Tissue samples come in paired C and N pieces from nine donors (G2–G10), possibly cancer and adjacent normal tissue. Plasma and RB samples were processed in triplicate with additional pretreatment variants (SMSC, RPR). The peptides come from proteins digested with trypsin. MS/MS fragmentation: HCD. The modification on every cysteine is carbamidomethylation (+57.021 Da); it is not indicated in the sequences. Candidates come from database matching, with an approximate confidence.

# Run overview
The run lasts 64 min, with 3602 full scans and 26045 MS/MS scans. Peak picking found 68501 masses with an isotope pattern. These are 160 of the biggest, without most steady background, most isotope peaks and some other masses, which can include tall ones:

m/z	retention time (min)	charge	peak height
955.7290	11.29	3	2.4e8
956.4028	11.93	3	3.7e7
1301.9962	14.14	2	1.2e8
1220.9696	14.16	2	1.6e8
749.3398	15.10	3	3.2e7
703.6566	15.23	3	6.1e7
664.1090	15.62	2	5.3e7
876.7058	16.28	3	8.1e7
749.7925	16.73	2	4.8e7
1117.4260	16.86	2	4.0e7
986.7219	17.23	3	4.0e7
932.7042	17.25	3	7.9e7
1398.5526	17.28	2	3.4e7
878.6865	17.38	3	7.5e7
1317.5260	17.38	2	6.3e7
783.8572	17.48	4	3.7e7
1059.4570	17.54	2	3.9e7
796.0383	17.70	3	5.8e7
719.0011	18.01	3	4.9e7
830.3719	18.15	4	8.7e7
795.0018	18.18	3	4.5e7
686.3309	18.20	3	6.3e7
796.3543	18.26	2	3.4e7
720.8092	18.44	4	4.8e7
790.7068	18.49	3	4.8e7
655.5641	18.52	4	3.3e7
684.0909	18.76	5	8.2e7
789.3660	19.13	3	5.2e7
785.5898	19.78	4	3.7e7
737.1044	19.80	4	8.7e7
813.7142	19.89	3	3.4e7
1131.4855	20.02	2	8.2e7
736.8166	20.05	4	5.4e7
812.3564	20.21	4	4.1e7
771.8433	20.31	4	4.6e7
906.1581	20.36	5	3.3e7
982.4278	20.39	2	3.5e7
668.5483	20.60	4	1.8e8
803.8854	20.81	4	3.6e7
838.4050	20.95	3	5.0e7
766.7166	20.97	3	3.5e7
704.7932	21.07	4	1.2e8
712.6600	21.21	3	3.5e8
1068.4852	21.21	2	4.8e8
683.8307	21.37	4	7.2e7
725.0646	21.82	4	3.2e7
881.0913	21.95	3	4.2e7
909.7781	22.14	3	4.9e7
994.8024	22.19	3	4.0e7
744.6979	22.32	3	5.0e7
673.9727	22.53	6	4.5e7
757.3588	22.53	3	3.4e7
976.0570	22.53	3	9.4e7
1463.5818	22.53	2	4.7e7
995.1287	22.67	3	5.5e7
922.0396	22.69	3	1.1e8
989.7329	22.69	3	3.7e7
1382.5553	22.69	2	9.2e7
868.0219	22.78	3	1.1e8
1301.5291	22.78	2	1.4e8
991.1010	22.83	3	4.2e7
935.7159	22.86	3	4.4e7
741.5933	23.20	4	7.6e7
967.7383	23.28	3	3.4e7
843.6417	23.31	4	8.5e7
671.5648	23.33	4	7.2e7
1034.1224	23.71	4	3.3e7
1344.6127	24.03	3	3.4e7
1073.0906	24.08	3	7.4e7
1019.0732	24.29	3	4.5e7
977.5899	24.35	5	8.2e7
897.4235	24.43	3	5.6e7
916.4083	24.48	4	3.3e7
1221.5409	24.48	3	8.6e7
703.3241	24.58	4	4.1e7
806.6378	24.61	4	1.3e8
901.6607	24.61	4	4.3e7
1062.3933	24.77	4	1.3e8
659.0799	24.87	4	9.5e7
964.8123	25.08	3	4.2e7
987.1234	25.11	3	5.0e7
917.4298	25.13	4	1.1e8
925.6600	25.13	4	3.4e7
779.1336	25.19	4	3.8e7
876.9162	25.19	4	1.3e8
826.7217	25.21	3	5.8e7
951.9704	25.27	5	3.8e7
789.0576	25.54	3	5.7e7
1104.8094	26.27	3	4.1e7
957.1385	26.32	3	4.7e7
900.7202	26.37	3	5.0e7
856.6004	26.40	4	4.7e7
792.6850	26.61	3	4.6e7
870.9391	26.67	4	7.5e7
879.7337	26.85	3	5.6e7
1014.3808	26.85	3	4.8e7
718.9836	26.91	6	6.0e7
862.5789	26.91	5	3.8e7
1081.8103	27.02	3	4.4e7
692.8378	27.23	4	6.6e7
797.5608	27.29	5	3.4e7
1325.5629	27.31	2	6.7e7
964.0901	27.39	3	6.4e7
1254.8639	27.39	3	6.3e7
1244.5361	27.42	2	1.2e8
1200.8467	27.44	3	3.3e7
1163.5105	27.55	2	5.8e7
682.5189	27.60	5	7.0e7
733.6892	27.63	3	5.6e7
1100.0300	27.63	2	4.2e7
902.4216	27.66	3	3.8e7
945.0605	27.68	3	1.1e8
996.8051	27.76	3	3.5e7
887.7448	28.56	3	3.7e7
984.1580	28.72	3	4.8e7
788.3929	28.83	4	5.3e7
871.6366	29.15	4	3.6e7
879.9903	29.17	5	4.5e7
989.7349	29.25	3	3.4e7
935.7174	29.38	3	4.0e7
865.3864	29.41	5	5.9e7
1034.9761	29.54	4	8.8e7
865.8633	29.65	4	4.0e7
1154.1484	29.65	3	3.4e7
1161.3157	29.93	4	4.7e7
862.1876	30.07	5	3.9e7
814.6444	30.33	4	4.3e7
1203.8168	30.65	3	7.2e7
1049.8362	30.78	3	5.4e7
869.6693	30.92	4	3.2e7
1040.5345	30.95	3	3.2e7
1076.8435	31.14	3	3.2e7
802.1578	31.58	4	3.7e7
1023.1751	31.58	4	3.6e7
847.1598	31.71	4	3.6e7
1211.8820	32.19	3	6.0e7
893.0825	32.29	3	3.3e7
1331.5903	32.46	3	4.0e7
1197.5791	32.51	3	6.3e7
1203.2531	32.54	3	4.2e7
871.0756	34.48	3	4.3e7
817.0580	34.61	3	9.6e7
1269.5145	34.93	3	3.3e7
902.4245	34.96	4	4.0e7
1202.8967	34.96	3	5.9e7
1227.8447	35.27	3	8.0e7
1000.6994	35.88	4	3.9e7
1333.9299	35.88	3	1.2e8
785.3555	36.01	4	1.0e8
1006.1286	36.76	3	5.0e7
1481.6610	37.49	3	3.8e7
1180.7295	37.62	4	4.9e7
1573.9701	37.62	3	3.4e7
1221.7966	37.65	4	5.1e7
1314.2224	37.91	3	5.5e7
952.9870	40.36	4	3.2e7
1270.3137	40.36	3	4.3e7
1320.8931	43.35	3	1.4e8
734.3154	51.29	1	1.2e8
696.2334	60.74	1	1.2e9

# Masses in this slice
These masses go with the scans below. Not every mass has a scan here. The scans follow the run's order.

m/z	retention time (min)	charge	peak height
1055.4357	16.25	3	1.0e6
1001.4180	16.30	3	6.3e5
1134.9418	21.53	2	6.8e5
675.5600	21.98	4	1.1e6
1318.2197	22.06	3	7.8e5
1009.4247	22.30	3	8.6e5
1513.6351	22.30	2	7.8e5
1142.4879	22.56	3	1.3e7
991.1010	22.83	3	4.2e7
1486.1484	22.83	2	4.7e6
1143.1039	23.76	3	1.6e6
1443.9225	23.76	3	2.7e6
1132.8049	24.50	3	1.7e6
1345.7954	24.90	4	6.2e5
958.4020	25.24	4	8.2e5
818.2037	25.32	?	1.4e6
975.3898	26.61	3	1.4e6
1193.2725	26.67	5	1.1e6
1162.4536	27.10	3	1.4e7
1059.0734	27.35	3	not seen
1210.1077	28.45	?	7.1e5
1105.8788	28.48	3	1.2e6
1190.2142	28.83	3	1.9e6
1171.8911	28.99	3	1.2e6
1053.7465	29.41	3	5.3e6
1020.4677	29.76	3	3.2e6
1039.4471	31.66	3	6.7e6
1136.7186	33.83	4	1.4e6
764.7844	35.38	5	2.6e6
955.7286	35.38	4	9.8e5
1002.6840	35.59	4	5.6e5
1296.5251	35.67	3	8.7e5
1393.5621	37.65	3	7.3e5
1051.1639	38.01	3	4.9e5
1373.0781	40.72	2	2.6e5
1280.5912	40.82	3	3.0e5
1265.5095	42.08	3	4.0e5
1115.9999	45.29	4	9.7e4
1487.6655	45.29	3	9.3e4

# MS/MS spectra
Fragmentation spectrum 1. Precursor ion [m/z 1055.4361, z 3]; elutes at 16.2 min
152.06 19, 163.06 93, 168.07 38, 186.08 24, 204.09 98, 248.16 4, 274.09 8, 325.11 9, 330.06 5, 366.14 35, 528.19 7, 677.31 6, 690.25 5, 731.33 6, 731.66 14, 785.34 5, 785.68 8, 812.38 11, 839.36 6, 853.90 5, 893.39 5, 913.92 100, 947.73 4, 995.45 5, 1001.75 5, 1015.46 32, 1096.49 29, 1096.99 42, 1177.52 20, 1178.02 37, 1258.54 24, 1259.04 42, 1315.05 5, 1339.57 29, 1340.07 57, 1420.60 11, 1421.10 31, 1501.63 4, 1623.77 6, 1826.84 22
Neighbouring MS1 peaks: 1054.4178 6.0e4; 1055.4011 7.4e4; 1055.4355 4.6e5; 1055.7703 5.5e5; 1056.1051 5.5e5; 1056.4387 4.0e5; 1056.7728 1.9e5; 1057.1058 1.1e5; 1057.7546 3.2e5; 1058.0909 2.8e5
Peptide call: unassigned

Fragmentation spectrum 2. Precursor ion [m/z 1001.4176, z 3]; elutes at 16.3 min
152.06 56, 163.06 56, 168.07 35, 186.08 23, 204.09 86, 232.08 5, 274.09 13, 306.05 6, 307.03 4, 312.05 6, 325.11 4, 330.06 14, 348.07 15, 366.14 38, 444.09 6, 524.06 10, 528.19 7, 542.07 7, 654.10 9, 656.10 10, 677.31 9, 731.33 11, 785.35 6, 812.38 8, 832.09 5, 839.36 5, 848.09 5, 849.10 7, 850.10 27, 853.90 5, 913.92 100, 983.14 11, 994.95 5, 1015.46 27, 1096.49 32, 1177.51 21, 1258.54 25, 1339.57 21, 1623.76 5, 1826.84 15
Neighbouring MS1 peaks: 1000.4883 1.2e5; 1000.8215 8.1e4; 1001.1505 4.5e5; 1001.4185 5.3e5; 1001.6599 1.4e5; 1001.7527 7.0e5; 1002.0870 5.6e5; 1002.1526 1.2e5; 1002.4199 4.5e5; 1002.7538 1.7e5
Peptide call: no peptide assigned

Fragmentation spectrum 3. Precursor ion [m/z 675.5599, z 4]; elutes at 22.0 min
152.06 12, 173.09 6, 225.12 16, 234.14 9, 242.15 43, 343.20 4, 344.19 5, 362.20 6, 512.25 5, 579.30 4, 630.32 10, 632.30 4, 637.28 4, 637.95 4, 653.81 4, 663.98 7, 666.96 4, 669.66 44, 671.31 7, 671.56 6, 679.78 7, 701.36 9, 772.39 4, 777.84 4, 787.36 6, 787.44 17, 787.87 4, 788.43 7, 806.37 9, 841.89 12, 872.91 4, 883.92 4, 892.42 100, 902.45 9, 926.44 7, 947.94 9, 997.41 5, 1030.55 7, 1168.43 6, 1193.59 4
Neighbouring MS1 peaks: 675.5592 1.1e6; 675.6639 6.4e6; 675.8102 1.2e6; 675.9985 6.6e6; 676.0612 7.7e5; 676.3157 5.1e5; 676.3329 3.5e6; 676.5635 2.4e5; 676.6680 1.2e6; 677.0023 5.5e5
Peptide call: S(ph)RSHTSEGAHLDITPNSGAAGNSAGPK, 45%; SRS(ph)HTSEGAHLDITPNSGAAGNSAGPK, 5%
Positional isomers that this scan does not fully resolve.
Fragment ions for the leading candidate: y7 630.32, b19^3+ 666.96, precursor-17^4+ 671.31, precursor-17^4+ 13C 671.56, b12^2+ 679.78, y8 701.36, y9 772.39, b14-18^2+ 777.84

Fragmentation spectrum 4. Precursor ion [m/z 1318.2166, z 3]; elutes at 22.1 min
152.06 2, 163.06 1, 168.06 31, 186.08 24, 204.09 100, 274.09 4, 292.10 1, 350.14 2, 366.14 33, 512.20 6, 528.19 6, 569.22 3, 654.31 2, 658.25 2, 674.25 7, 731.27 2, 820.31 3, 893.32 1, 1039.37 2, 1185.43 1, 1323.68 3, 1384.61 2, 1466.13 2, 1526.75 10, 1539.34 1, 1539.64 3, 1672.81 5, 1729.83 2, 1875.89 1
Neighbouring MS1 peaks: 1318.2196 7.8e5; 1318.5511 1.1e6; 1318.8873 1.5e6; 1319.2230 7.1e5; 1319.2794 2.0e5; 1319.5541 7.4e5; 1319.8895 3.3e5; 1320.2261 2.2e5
Peptide call: unassigned

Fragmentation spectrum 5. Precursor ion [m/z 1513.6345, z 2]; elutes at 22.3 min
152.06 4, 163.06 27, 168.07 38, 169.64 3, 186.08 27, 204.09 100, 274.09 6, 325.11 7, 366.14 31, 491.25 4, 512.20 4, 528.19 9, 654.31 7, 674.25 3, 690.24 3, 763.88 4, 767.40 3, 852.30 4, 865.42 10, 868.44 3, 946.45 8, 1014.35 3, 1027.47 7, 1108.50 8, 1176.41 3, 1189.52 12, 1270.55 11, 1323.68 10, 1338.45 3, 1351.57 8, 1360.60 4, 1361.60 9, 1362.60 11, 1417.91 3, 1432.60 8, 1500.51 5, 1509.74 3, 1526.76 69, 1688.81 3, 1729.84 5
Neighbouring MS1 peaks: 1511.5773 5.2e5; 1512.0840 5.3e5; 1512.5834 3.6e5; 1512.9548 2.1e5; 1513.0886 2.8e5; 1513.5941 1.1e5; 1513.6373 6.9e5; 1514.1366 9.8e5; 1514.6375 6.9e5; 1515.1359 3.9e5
Peptide call: IVNETLYENTK plus an N-glycan near 1703 Da; its composition is open, 90%
Fragment ions: HexNAc-2H2O oxonium 168.07, HexNAc-H2O oxonium 186.08, HexNAc oxonium 204.09, HexHexNAc oxonium 366.14, y4 491.25, Hex2HexNAc oxonium 528.19, y5 654.31, Y1^2+ 763.88, y6 767.40, Y2^2+ 865.42, y7 868.44, Y3^2+ 946.45, Y4^2+ 1027.47, Y5^2+ 1108.50, Y0 1323.68, Y1 1526.76, Y2 1729.84

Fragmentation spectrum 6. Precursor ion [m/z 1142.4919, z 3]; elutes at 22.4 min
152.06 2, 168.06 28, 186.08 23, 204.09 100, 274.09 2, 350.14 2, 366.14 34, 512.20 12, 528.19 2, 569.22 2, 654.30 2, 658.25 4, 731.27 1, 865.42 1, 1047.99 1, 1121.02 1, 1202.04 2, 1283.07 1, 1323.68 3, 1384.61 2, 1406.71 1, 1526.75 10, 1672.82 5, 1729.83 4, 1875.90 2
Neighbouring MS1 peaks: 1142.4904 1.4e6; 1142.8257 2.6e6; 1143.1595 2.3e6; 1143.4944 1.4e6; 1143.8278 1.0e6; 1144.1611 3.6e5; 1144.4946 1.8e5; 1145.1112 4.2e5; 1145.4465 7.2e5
Peptide call: unidentified

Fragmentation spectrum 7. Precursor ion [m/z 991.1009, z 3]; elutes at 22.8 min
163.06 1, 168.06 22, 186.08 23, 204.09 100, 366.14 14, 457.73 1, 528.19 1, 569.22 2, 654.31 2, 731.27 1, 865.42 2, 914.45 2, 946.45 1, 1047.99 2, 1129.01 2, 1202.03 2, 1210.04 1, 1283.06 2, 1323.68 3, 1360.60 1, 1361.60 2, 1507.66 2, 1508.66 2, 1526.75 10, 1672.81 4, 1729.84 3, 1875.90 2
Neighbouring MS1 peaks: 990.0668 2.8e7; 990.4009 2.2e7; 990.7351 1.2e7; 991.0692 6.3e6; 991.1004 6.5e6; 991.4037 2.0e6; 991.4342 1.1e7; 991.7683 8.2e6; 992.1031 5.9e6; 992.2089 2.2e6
Peptide call: unknown

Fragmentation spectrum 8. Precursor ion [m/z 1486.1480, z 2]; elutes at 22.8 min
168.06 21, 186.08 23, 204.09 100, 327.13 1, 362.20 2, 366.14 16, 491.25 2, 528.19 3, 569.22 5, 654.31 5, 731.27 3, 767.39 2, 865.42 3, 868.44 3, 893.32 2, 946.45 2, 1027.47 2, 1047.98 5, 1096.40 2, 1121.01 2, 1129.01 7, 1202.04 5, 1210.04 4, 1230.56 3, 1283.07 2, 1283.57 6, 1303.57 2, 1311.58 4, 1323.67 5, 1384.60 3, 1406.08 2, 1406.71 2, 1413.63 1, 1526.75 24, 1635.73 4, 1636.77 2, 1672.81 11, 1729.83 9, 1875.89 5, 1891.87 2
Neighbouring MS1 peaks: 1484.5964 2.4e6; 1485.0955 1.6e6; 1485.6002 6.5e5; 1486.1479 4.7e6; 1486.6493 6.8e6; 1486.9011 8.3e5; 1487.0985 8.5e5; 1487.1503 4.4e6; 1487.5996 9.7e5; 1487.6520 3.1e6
Peptide call: IVN(HexNAc5Hex3Fuc1)ETLYENTK, 90%
Fragment ions: HexNAc-2H2O oxonium 168.06, HexNAc-H2O oxonium 186.08, HexNAc oxonium 204.09, y3 362.20, HexHexNAc oxonium 366.14, y4 491.25, Hex2HexNAc oxonium 528.19, y5 654.31, y6 767.39, Y2^2+ 865.42, y7 868.44, Y3^2+ 946.45, Y4^2+ 1027.47, Y0 1323.67, Y1 1526.75, Y1+Fuc 1672.81, Y2 1729.83, Y2+Fuc 1875.89, Y3 1891.87

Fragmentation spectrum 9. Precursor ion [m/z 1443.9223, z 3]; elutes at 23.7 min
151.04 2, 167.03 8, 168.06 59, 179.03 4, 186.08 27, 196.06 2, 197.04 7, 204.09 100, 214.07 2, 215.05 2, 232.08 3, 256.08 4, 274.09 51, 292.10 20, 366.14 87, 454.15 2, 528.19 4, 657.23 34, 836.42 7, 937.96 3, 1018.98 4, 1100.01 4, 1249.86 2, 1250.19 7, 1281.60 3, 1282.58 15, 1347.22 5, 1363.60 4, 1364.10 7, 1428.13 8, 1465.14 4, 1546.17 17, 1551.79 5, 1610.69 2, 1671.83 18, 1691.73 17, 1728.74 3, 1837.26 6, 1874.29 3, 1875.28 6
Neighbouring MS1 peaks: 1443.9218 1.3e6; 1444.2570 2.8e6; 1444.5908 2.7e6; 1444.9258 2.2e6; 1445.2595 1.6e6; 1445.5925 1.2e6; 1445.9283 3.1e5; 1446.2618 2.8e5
Peptide call: not identified

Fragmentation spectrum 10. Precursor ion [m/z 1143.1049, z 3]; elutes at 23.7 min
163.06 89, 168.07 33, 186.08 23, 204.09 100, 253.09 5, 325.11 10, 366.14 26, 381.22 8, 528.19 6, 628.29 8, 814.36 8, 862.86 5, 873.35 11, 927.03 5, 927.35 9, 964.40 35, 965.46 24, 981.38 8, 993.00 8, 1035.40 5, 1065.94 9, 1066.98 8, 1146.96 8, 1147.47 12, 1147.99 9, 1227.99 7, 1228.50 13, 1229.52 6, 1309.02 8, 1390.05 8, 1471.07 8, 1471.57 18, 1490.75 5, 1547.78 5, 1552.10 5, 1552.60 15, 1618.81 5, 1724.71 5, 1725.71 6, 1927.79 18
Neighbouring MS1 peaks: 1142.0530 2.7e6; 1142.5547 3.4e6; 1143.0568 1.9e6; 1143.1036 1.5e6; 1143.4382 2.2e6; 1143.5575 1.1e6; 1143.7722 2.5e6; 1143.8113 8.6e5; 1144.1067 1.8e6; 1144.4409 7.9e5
Peptide call: CSGN(HexNAc2Hex8)ESYLWSCPHK, 90%
Fragment ions: HexNAc-2H2O oxonium 168.07, HexNAc-H2O oxonium 186.08, HexNAc oxonium 204.09, HexHexNAc oxonium 366.14, y3 381.22, Hex2HexNAc oxonium 528.19, y5 628.29, y6 814.36, Y0^2+ 862.86, Y1^2+ 964.40, Y2^2+ 1065.94, Y3^2+ 1146.96, Y3^2+ 13C 1147.47, Y4^2+ 1227.99, Y4^2+ 13C 1228.50, Y5^2+ 1309.02, Y0 1724.71, Y0 13C 1725.71, Y1 1927.79

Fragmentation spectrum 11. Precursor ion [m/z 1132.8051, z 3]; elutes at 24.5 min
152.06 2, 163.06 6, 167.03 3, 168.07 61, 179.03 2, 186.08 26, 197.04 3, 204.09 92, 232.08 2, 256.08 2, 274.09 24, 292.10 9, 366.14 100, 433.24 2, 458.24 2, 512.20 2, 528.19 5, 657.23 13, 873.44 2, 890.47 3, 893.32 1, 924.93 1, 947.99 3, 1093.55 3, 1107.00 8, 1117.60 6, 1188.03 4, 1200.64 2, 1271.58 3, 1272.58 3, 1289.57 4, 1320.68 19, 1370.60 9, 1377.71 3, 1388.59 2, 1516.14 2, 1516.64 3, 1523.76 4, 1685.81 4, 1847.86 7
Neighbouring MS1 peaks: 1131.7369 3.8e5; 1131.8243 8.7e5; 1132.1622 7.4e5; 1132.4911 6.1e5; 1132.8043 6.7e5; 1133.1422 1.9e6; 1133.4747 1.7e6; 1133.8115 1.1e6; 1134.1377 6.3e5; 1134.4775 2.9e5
Peptide call: VQPFNVTQGK, glycosylated (about 2279 Da of glycan, composition uncertain), 90%
Fragment ions: HexNAc-2H2O oxonium 168.07, HexNAc-H2O oxonium 186.08, HexNAc oxonium 204.09, NeuAc-H2O oxonium 274.09, NeuAc oxonium 292.10, HexHexNAc oxonium 366.14, y4 433.24, internal-PFNV 458.24, Hex2HexNAc oxonium 528.19, HexHexNAcNeuAc oxonium 657.23, y8-17 873.44, y8 890.47, Y0 1117.60, Y1 1320.68, Y2 1523.76, Y3 1685.81, Y4 1847.86

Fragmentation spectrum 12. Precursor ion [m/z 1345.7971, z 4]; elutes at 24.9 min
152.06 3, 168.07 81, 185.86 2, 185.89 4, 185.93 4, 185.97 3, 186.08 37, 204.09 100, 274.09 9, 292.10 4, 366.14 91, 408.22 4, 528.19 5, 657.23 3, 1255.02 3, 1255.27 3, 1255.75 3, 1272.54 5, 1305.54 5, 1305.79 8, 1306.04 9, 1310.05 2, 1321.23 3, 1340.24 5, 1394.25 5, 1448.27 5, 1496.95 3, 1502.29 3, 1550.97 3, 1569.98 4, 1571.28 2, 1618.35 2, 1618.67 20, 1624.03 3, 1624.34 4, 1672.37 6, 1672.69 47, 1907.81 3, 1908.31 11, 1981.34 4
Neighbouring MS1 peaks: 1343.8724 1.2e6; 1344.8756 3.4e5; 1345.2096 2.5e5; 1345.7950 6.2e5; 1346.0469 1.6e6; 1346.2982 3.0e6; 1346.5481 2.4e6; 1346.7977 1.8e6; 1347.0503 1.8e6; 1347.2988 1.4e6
Peptide call: not identified

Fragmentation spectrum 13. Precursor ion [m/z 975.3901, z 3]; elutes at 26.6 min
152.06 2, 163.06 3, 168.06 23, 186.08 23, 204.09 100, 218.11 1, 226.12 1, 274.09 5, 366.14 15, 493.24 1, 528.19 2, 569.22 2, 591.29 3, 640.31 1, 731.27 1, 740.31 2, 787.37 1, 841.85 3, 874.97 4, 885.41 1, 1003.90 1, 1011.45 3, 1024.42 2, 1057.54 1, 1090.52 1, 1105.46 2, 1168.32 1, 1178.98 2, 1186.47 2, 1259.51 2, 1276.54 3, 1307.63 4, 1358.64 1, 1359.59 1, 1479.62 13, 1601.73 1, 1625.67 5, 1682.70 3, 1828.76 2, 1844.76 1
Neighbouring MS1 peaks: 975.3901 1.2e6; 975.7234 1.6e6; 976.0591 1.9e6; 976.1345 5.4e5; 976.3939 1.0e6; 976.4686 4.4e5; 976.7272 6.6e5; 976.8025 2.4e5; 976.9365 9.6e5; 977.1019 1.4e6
Peptide call: NNCTFFSCVK carrying about 1648 Da of N-glycan of unsettled composition, 90%
Fragment ions: HexNAc-2H2O oxonium 168.06, HexNAc-H2O oxonium 186.08, HexNAc oxonium 204.09, HexHexNAc oxonium 366.14, y4 493.24, Hex2HexNAc oxonium 528.19, y5 640.31, Y1^2+ 740.31, y6 787.37, Y2^2+ 841.85, Y4^2+ 1003.90, Y0 1276.54, Y1 1479.62, Y1+Fuc 1625.67, Y2 1682.70, Y2+Fuc 1828.76, Y3 1844.76

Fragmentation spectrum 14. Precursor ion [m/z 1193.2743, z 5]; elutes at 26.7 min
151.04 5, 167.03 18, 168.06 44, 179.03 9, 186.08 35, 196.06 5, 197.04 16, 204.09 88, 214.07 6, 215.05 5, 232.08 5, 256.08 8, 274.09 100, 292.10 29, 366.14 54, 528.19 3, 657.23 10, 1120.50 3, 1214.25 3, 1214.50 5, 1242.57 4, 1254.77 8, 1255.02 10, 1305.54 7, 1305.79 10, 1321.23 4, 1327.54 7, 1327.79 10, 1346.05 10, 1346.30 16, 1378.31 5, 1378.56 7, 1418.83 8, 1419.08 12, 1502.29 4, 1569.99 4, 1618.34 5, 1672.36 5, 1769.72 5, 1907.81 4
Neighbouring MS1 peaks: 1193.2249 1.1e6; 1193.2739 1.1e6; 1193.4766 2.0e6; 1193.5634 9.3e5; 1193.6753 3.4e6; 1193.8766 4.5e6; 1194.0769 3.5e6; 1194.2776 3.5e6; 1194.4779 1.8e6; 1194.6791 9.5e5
Peptide call: not identified

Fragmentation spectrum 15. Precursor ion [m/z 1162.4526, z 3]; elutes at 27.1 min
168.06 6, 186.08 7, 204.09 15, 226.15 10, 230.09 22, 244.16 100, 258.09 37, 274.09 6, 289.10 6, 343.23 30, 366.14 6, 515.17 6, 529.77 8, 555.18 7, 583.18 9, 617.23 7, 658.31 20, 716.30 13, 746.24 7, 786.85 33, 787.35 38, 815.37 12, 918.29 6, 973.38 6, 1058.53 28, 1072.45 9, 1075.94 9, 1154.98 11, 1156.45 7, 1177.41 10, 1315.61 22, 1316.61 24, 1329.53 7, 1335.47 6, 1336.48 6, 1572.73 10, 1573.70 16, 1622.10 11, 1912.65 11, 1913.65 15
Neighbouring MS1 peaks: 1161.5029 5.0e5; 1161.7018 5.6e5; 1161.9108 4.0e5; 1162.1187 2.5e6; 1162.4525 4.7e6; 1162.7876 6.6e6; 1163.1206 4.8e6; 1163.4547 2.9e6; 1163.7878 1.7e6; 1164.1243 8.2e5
Peptide call: CSDGYYGDSTAGTSSDCQPCPCPGGSSCAVVPK isolated at M+1, 85%
Fragment ions: y2-18 226.15, internal-PC-28 230.09, y2 244.16, internal-PC 258.09, internal-CQ 289.10, y3 343.23, internal-PCPC 515.17, y11^2+ 529.77, a5 555.18, b5 583.18, y13^2+ 658.31, b6 746.24, y15^2+ 786.85, y15^2+ 13C 787.35, b8 918.29, y11 1058.53, precursor-17^3+ 1156.45, b11 1177.41, y13 1315.61, y13 13C 1316.61, b13 1335.47, b13 13C 1336.48, b18 1912.65, b18 13C 1913.65

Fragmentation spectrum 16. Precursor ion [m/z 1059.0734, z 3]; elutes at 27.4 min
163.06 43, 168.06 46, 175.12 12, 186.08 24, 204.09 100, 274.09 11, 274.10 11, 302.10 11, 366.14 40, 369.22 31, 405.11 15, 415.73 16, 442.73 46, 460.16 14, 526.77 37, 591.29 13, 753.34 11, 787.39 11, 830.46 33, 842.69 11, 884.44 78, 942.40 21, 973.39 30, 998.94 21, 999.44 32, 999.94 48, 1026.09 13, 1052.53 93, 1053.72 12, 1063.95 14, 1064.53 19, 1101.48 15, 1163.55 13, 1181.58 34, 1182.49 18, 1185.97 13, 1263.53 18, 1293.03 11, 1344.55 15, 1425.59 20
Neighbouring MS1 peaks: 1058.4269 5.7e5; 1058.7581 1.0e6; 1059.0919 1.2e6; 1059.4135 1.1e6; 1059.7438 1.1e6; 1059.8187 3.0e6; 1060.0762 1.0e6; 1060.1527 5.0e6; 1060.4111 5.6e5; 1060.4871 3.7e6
Peptide call: DGECEDVDECAM(ox)GTHTCQPGFLCQNTK, 60%
Fragment ions: a3 274.10, b3 302.10, y18^2+ 1063.95, y9 1064.53, y20^2+ 1185.97, y22^2+ 1293.03
Looks chimeric with: GEGESPPVNGTDEAAGATGDAIEPAPPSQGAEAK, 3+, precursor 1059.82. Ions: b5 460.16, b8 753.34, y8 787.39, y9 884.44, y11 1052.53, y12 1181.58

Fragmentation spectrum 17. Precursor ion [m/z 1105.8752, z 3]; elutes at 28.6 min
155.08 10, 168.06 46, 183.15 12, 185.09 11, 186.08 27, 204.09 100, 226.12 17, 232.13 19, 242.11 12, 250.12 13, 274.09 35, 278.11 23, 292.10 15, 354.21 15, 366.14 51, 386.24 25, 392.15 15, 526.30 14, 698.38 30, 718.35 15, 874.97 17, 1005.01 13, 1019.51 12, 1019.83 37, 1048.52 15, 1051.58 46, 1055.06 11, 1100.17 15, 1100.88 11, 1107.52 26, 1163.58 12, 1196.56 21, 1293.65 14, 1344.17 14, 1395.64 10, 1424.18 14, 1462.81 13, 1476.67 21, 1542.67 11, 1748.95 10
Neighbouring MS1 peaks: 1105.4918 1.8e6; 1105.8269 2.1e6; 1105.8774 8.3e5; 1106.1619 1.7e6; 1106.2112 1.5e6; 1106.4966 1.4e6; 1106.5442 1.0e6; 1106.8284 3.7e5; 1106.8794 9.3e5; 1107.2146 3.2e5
Peptide call: ATSPLCTSTASMVSSSPSTPSNIPQKPSQPAAK, 60%
Fragment ions: b2-18 155.08, a3 232.13, b3-18 242.11, internal-PQK 354.21, y4 386.24, y10^2+ 526.30, y7 698.38, y20^2+ 1005.01, y30^3+ 1019.51, y30^3+ 13C 1019.83, y31^3+ 1048.52, y10 1051.58, y23^2+ 1163.58

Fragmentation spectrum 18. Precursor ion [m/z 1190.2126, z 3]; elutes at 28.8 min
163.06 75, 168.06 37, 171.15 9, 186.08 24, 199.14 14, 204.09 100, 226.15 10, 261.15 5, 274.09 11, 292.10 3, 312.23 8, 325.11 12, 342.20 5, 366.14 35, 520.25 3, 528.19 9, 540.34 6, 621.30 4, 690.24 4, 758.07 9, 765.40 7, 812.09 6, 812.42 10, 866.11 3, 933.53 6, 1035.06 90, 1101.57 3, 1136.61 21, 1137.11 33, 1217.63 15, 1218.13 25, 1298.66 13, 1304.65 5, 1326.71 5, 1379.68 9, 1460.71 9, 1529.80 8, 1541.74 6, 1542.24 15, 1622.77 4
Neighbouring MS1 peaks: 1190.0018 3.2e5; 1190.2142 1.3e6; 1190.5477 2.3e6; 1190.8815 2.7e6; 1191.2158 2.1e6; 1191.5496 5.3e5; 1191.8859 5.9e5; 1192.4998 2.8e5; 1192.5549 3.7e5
Peptide call: VVLLDPKPVANVTCVNK plus an N-glycan near 1703 Da; its composition is open, 90%
Fragment ions: HexNAc-2H2O oxonium 168.06, a2 171.15, HexNAc-H2O oxonium 186.08, b2 199.14, HexNAc oxonium 204.09, internal-PK 226.15, y2 261.15, b3 312.23, internal-LLD 342.20, HexHexNAc oxonium 366.14, y4 520.25, Hex2HexNAc oxonium 528.19, b5 540.34, y5 621.30, Y2^3+ 758.07, Y3^3+ 812.09, Y3^3+ 13C 812.42, Y4^3+ 866.11, Y0^2+ 933.53, Y1^2+ 1035.06, y10 1101.57, Y2^2+ 1136.61, Y2^2+ 13C 1137.11, Y3^2+ 1217.63, Y3^2+ 13C 1218.13, Y4^2+ 1298.66, y12 1326.71, Y5^2+ 1379.68

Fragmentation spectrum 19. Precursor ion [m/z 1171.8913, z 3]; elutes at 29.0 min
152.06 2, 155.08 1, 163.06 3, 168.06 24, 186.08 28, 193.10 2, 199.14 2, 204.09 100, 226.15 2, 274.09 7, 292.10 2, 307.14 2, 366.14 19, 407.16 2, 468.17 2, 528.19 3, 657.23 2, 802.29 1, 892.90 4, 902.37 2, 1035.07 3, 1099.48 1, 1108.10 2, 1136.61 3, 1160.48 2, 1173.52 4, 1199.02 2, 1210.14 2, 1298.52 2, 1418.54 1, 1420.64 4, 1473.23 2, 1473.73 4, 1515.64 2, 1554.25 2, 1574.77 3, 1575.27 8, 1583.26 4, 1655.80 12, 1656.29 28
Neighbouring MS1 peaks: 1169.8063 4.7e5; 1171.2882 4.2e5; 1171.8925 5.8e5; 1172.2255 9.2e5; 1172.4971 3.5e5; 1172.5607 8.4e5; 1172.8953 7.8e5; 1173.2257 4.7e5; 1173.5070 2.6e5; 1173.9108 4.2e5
Peptide call: none found

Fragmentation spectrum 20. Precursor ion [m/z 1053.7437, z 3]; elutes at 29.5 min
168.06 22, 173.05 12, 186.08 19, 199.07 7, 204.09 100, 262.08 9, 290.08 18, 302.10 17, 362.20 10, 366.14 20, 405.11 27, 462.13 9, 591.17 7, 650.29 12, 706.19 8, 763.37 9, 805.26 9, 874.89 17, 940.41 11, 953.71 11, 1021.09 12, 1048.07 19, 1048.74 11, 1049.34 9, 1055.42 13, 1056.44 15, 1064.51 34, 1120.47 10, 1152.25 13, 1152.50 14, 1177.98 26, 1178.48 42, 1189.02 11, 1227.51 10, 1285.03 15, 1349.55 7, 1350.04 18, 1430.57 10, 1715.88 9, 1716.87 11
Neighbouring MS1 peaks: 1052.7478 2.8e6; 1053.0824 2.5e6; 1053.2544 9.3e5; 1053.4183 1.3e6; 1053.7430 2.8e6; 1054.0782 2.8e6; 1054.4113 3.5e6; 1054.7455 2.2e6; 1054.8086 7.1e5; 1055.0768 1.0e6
Peptide call: DGECEDVDECAMGTHTCQPGFLCQNTK, 99%
Fragment ions: b2 173.05, b3 302.10, y3 362.20, internal-CED 405.11, b4 462.13, b5 591.17, y5 650.29, b6 706.19, y6 763.37, b7 805.26, y15^2+ 874.89, y16^2+ 940.41, precursor-17^3+ 1048.07, b9 1049.34, y9 1064.51, y19^2+ 1120.47, y20^2+ 1177.98, y20^2+ 13C 1178.48, y21^2+ 1227.51, y22^2+ 1285.03, y23^2+ 1349.55, y23^2+ 13C 1350.04

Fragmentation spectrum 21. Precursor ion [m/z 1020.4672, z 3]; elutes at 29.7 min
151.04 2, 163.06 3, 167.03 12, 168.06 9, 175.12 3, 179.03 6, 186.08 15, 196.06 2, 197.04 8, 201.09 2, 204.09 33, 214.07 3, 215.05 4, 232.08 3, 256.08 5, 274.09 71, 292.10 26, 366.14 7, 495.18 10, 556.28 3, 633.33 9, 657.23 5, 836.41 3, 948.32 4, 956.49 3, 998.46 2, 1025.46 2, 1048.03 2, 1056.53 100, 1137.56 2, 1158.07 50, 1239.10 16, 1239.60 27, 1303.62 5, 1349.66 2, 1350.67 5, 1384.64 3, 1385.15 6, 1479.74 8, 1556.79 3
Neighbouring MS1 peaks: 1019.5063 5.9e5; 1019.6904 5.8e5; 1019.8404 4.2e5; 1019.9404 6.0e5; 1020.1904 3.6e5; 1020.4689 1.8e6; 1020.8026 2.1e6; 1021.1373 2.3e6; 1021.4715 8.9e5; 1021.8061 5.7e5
Peptide call: unassigned

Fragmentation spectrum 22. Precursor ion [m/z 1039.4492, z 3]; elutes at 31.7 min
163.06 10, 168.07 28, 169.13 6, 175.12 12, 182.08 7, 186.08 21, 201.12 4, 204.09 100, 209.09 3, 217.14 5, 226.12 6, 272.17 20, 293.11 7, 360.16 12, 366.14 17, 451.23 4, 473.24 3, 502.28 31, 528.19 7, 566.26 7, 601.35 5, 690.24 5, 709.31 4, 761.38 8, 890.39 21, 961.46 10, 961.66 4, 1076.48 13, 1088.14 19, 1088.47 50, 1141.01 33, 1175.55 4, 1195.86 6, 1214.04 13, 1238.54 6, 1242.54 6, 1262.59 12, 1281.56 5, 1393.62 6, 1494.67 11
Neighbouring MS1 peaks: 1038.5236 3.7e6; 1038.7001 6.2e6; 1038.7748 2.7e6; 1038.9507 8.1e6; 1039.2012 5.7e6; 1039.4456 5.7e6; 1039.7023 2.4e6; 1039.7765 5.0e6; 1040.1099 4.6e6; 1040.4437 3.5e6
Peptide call: EPGSNVTMSVDAECVPMVR plus an N-glycan near 1038 Da; its composition is open, 90%
Fragment ions: HexNAc-2H2O oxonium 168.07, y1 175.12, HexNAc-H2O oxonium 186.08, internal-VT 201.12, HexNAc oxonium 204.09, b2-18 209.09, HexHexNAc oxonium 366.14, y4 502.28, Hex2HexNAc oxonium 528.19, b6-18 566.26, y5 601.35, y6 761.38, y8 961.46, y9 1076.48, Y1^2+ 1141.01, y10 1175.55, Y1+Fuc^2+ 1214.04, Y2^2+ 1242.54, y11 1262.59, y12 1393.62, y13 1494.67

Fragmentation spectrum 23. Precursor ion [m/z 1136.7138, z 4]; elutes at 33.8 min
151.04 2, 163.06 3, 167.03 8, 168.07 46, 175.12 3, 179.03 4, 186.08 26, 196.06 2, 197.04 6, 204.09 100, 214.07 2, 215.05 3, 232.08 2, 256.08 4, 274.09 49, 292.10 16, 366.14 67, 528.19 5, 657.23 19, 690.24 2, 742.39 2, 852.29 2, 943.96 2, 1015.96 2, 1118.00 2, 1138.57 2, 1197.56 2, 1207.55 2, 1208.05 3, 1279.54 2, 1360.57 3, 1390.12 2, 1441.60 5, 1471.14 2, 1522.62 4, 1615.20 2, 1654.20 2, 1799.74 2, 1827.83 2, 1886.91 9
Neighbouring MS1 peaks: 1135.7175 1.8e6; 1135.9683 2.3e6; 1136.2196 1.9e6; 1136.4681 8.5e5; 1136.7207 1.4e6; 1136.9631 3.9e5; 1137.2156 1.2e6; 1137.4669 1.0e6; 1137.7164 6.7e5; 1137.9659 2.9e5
Peptide call: no confident match

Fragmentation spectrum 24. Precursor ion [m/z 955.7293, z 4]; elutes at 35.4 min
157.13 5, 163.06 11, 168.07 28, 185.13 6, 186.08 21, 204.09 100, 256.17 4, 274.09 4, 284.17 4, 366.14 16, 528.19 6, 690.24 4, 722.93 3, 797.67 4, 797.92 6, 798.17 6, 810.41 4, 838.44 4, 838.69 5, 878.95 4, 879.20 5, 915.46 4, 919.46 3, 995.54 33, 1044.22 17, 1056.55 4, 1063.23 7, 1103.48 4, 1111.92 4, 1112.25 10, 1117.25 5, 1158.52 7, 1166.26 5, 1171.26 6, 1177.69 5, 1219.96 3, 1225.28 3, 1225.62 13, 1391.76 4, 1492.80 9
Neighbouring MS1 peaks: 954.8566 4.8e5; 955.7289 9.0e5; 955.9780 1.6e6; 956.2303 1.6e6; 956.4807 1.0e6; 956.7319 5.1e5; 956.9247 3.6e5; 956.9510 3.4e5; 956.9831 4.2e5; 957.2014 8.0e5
Peptide call: ALAYGEKNLTFEGPLPEKIELLAHK plus an N-glycan near 1038 Da; its composition is open, 90%
Fragment ions: a2 157.13, HexNAc-2H2O oxonium 168.07, b2 185.13, HexNAc-H2O oxonium 186.08, HexNAc oxonium 204.09, b3 256.17, y2 284.17, HexHexNAc oxonium 366.14, Hex2HexNAc oxonium 528.19, y13^2+ 722.93, Y2^4+ 797.67, Y2^4+ 13C 797.92, Y2^4+ 13C2 798.17, Y1^3+ 995.54, Y1+Fuc^3+ 1044.22, Y2^3+ 1063.23, Y2+Fuc^3+ 1111.92, Y2+Fuc^3+ 13C 1112.25, Y3^3+ 1117.25, Y4^3+ 1171.26, y10 1177.69, Y5^3+ 1225.28, Y5^3+ 13C 1225.62, Y1^2+ 1492.80

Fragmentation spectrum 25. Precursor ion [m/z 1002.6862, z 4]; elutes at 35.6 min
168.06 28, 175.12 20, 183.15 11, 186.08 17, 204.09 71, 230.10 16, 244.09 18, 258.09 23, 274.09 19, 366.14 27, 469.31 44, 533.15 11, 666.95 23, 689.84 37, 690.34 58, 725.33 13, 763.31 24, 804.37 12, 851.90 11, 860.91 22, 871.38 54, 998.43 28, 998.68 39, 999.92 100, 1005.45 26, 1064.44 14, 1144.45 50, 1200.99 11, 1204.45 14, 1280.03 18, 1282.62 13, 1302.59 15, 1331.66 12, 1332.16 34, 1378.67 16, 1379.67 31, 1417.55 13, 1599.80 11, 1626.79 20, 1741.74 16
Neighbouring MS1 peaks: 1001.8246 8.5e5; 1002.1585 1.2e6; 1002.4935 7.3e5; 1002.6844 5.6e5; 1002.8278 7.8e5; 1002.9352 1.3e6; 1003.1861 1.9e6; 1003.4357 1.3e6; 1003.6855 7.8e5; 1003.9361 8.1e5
Peptide call: KIQVPDCCPGFFGTLCEPCPGGLGGVCSGHGQCQDR, 90%
Fragment ions: y1 175.12, internal-CP-28 230.10, internal-QD 244.09, internal-CP 258.09, b4 469.31, internal-PDCC 533.15, y19^3+ 666.95, b12^2+ 725.33, y6 763.31, b14^2+ 804.37, b15-18^2+ 851.90, b15^2+ 860.91, y17^2+ 871.38, precursor-17^4+ 998.43, precursor-17^4+ 13C 998.68, y19^2+ 999.92, b17^2+ 1005.45, y20^2+ 1064.44, y21^2+ 1144.45, y22^2+ 1200.99, y10 1204.45, y24^2+ 1280.03, b11 1302.59, y13 1417.55, y17 1741.74

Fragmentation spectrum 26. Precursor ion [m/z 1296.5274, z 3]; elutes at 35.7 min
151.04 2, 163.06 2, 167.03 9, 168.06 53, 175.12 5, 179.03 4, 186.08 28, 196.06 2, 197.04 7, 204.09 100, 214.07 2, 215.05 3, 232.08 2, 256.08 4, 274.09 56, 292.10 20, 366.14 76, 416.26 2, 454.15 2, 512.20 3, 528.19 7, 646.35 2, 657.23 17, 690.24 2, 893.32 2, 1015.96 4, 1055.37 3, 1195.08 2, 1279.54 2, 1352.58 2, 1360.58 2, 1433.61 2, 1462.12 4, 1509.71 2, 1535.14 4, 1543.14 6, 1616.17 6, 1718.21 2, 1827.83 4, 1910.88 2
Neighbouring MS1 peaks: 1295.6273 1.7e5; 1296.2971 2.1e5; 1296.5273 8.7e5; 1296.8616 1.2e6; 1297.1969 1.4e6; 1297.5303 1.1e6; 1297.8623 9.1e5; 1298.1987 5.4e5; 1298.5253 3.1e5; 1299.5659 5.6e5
Peptide call: GTFTDCALAN(HexNAc4Hex5Fuc1NeuAc1)MTEQIR, 90%
Fragment ions: HexNAc-2H2O oxonium 168.06, y1 175.12, HexNAc-H2O oxonium 186.08, HexNAc oxonium 204.09, NeuAc-H2O oxonium 274.09, NeuAc oxonium 292.10, HexHexNAc oxonium 366.14, y3 416.26, HexHexNAcFuc oxonium 512.20, Hex2HexNAc oxonium 528.19, y5 646.35, HexHexNAcNeuAc oxonium 657.23, Y1^2+ 1015.96, Y4^2+ 1279.54, Y5^2+ 1360.58, Y0 1827.83

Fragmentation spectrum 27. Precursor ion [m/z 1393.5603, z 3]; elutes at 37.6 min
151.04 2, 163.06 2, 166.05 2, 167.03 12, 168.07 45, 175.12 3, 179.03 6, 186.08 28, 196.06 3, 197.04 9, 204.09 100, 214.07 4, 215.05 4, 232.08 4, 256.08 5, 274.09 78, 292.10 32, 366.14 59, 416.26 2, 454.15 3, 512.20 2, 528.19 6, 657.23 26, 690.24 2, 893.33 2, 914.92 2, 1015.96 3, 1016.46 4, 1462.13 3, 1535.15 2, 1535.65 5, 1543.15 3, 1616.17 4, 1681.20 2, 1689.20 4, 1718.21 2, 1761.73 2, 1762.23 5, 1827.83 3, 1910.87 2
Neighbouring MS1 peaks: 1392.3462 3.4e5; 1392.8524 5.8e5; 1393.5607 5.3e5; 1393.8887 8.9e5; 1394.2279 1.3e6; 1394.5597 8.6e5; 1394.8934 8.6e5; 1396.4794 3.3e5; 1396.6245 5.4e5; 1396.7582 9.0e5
Peptide call: no peptide assigned

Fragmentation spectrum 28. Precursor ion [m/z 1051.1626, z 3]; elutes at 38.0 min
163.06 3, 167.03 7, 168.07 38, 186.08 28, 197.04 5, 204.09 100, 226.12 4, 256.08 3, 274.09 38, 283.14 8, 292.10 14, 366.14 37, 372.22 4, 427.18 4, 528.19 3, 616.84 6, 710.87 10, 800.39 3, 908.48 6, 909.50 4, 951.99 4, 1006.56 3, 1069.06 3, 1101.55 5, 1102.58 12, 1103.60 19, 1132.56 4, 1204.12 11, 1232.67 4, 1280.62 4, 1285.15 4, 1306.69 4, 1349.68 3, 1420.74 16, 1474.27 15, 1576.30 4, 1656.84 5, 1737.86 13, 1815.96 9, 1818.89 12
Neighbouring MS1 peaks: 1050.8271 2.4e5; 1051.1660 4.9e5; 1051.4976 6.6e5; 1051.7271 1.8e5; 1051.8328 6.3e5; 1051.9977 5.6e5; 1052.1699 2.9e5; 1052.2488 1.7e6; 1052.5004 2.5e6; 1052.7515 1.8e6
Peptide call: none found

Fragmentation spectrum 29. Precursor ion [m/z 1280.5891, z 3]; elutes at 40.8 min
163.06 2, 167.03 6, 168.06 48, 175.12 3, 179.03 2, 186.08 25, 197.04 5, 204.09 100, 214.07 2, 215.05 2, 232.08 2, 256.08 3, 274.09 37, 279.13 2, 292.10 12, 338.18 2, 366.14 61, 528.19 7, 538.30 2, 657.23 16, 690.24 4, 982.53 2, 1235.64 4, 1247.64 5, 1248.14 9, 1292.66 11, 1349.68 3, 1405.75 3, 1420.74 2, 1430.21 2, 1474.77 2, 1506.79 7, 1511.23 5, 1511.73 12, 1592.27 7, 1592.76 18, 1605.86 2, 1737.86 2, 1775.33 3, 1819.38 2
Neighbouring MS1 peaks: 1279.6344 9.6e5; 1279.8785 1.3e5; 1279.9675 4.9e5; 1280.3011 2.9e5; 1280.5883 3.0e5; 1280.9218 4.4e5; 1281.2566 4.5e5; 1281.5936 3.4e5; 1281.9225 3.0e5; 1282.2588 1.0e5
Peptide call: VSVNTANVTLGPQLMEVTVYR, glycosylated (about 1549 Da of glycan, composition uncertain), 90%
Fragment ions: HexNAc-2H2O oxonium 168.06, y1 175.12, HexNAc-H2O oxonium 186.08, HexNAc oxonium 204.09, NeuAc-H2O oxonium 274.09, NeuAc oxonium 292.10, y2 338.18, HexHexNAc oxonium 366.14, Hex2HexNAc oxonium 528.19, y4 538.30, HexHexNAcNeuAc oxonium 657.23, y10 1235.64, Y1^2+ 1247.64, Y1^2+ 13C 1248.14, y11 1292.66, y12 1405.75, Y3^2+ 1430.21, y13 1506.79, Y4^2+ 1511.23, Y4^2+ 13C 1511.73, Y5^2+ 1592.27, Y5^2+ 13C 1592.76, y14 1605.86

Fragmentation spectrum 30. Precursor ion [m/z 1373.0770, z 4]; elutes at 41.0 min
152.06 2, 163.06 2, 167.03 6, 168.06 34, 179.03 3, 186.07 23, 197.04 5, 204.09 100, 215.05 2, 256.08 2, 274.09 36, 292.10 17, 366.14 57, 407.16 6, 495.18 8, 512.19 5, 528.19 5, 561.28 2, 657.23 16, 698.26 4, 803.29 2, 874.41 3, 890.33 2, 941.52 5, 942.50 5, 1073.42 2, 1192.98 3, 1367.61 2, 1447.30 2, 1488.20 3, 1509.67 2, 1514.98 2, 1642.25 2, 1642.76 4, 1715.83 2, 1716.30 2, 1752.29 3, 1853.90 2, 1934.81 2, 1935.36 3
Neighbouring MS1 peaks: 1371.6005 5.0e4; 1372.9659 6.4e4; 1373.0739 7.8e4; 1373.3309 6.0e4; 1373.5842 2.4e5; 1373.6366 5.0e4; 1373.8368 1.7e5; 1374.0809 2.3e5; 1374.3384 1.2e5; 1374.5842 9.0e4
Peptide call: no confident match

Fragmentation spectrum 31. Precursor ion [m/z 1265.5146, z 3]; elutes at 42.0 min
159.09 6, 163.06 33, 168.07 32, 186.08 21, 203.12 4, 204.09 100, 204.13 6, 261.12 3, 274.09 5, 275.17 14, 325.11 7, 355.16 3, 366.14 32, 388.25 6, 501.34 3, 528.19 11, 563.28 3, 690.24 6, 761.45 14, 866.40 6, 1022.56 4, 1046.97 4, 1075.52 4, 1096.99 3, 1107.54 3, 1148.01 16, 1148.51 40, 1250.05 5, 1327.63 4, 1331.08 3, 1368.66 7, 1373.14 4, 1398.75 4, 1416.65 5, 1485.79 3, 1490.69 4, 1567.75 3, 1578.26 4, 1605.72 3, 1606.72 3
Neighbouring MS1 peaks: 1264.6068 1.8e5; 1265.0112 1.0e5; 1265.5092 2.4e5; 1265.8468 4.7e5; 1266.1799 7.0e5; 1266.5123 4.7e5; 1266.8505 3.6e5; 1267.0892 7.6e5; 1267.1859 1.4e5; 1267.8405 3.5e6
Peptide call: no confident match

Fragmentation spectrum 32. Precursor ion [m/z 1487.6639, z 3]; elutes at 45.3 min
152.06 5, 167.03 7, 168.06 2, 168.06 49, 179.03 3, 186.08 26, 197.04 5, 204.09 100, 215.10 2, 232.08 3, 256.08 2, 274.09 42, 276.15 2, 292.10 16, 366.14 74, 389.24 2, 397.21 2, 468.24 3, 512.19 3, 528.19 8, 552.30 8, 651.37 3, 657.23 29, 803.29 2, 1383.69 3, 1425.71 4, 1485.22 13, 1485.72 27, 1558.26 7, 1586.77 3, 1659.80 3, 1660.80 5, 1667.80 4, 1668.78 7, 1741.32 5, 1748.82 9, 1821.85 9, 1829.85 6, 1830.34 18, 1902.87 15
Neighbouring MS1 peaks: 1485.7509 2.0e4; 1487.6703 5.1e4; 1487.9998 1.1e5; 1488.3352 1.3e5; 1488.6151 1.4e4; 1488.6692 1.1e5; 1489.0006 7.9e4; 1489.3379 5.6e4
Peptide call: DVVTAAGDMLKDN(HexNAc3Hex4Fuc1NeuAc1)ATEEEILVYLEK, 90%
Fragment ions: HexNAc-2H2O oxonium 168.06, HexNAc-H2O oxonium 186.08, HexNAc oxonium 204.09, b2 215.10, NeuAc-H2O oxonium 274.09, y2 276.15, NeuAc oxonium 292.10, HexHexNAc oxonium 366.14, y3 389.24, b4-18 397.21, b5-18 468.24, HexHexNAcFuc oxonium 512.19, Hex2HexNAc oxonium 528.19, y4 552.30, y5 651.37, HexHexNAcNeuAc oxonium 657.23, Y0^2+ 1383.69, Y1^2+ 1485.22, Y1^2+ 13C 1485.72, Y1+Fuc^2+ 1558.26, Y2^2+ 1586.77, Y2+Fuc^2+ 1659.80, Y3^2+ 1667.80, Y4^2+ 1748.82, Y5^2+ 1829.85, Y5^2+ 13C 1830.34

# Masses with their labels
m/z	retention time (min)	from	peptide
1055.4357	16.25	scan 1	no label
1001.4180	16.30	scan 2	no label
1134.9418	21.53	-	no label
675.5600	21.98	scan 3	S(ph)RSHTSEGAHLDITPNSGAAGNSAGPK (only a guess)
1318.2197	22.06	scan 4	no label
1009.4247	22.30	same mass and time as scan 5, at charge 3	IVNETLYENTK plus an N-glycan near 1703 Da; its composition is open
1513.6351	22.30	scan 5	IVNETLYENTK with an N-glycan of about 1703 Da, composition not settled
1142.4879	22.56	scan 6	no label
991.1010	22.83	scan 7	no label
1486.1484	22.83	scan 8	IVN(HexNAc5Hex3Fuc1)ETLYENTK
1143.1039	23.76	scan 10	CSGN(HexNAc2Hex8)ESYLWSCPHK
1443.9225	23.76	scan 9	no label
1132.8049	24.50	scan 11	VQPFNVTQGK plus an N-glycan near 2279 Da; its composition is open
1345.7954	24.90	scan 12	no label
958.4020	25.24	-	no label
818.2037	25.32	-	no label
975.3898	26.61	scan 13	NNCTFFSCVK, glycosylated (about 1648 Da of glycan, composition uncertain)
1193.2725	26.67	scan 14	no label
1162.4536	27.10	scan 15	CSDGYYGDSTAGTSSDCQPCPCPGGSSCAVVPK isolated at M+1
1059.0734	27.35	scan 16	DGECEDVDECAM(ox)GTHTCQPGFLCQNTK (uncertain)
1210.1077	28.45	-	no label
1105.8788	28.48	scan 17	ATSPLCTSTASMVSSSPSTPSNIPQKPSQPAAK (uncertain)
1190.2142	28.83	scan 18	VVLLDPKPVANVTCVNK plus an N-glycan near 1703 Da; its composition is open
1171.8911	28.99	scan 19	no label
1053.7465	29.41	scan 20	DGECEDVDECAMGTHTCQPGFLCQNTK
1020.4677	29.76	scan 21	no label
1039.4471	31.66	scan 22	EPGSNVTMSVDAECVPMVR plus an N-glycan near 1038 Da; its composition is open
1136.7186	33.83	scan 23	no label
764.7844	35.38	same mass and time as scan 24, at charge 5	ALAYGEKNLTFEGPLPEKIELLAHK plus an N-glycan near 1038 Da; its composition is open
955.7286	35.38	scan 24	ALAYGEKNLTFEGPLPEKIELLAHK with an N-glycan of about 1038 Da, composition not settled
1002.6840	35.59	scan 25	KIQVPDCCPGFFGTLCEPCPGGLGGVCSGHGQCQDR
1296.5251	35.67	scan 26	GTFTDCALAN(HexNAc4Hex5Fuc1NeuAc1)MTEQIR
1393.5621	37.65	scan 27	no label
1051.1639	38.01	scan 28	no label
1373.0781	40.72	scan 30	no label
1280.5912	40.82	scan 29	VSVNTANVTLGPQLMEVTVYR carrying about 1549 Da of N-glycan of unsettled composition
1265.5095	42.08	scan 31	no label
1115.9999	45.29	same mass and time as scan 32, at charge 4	DVVTAAGDMLKDN(HexNAc3Hex4Fuc1NeuAc1)ATEEEILVYLEK
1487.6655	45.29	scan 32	DVVTAAGDMLKDN(HexNAc3Hex4Fuc1NeuAc1)ATEEEILVYLEK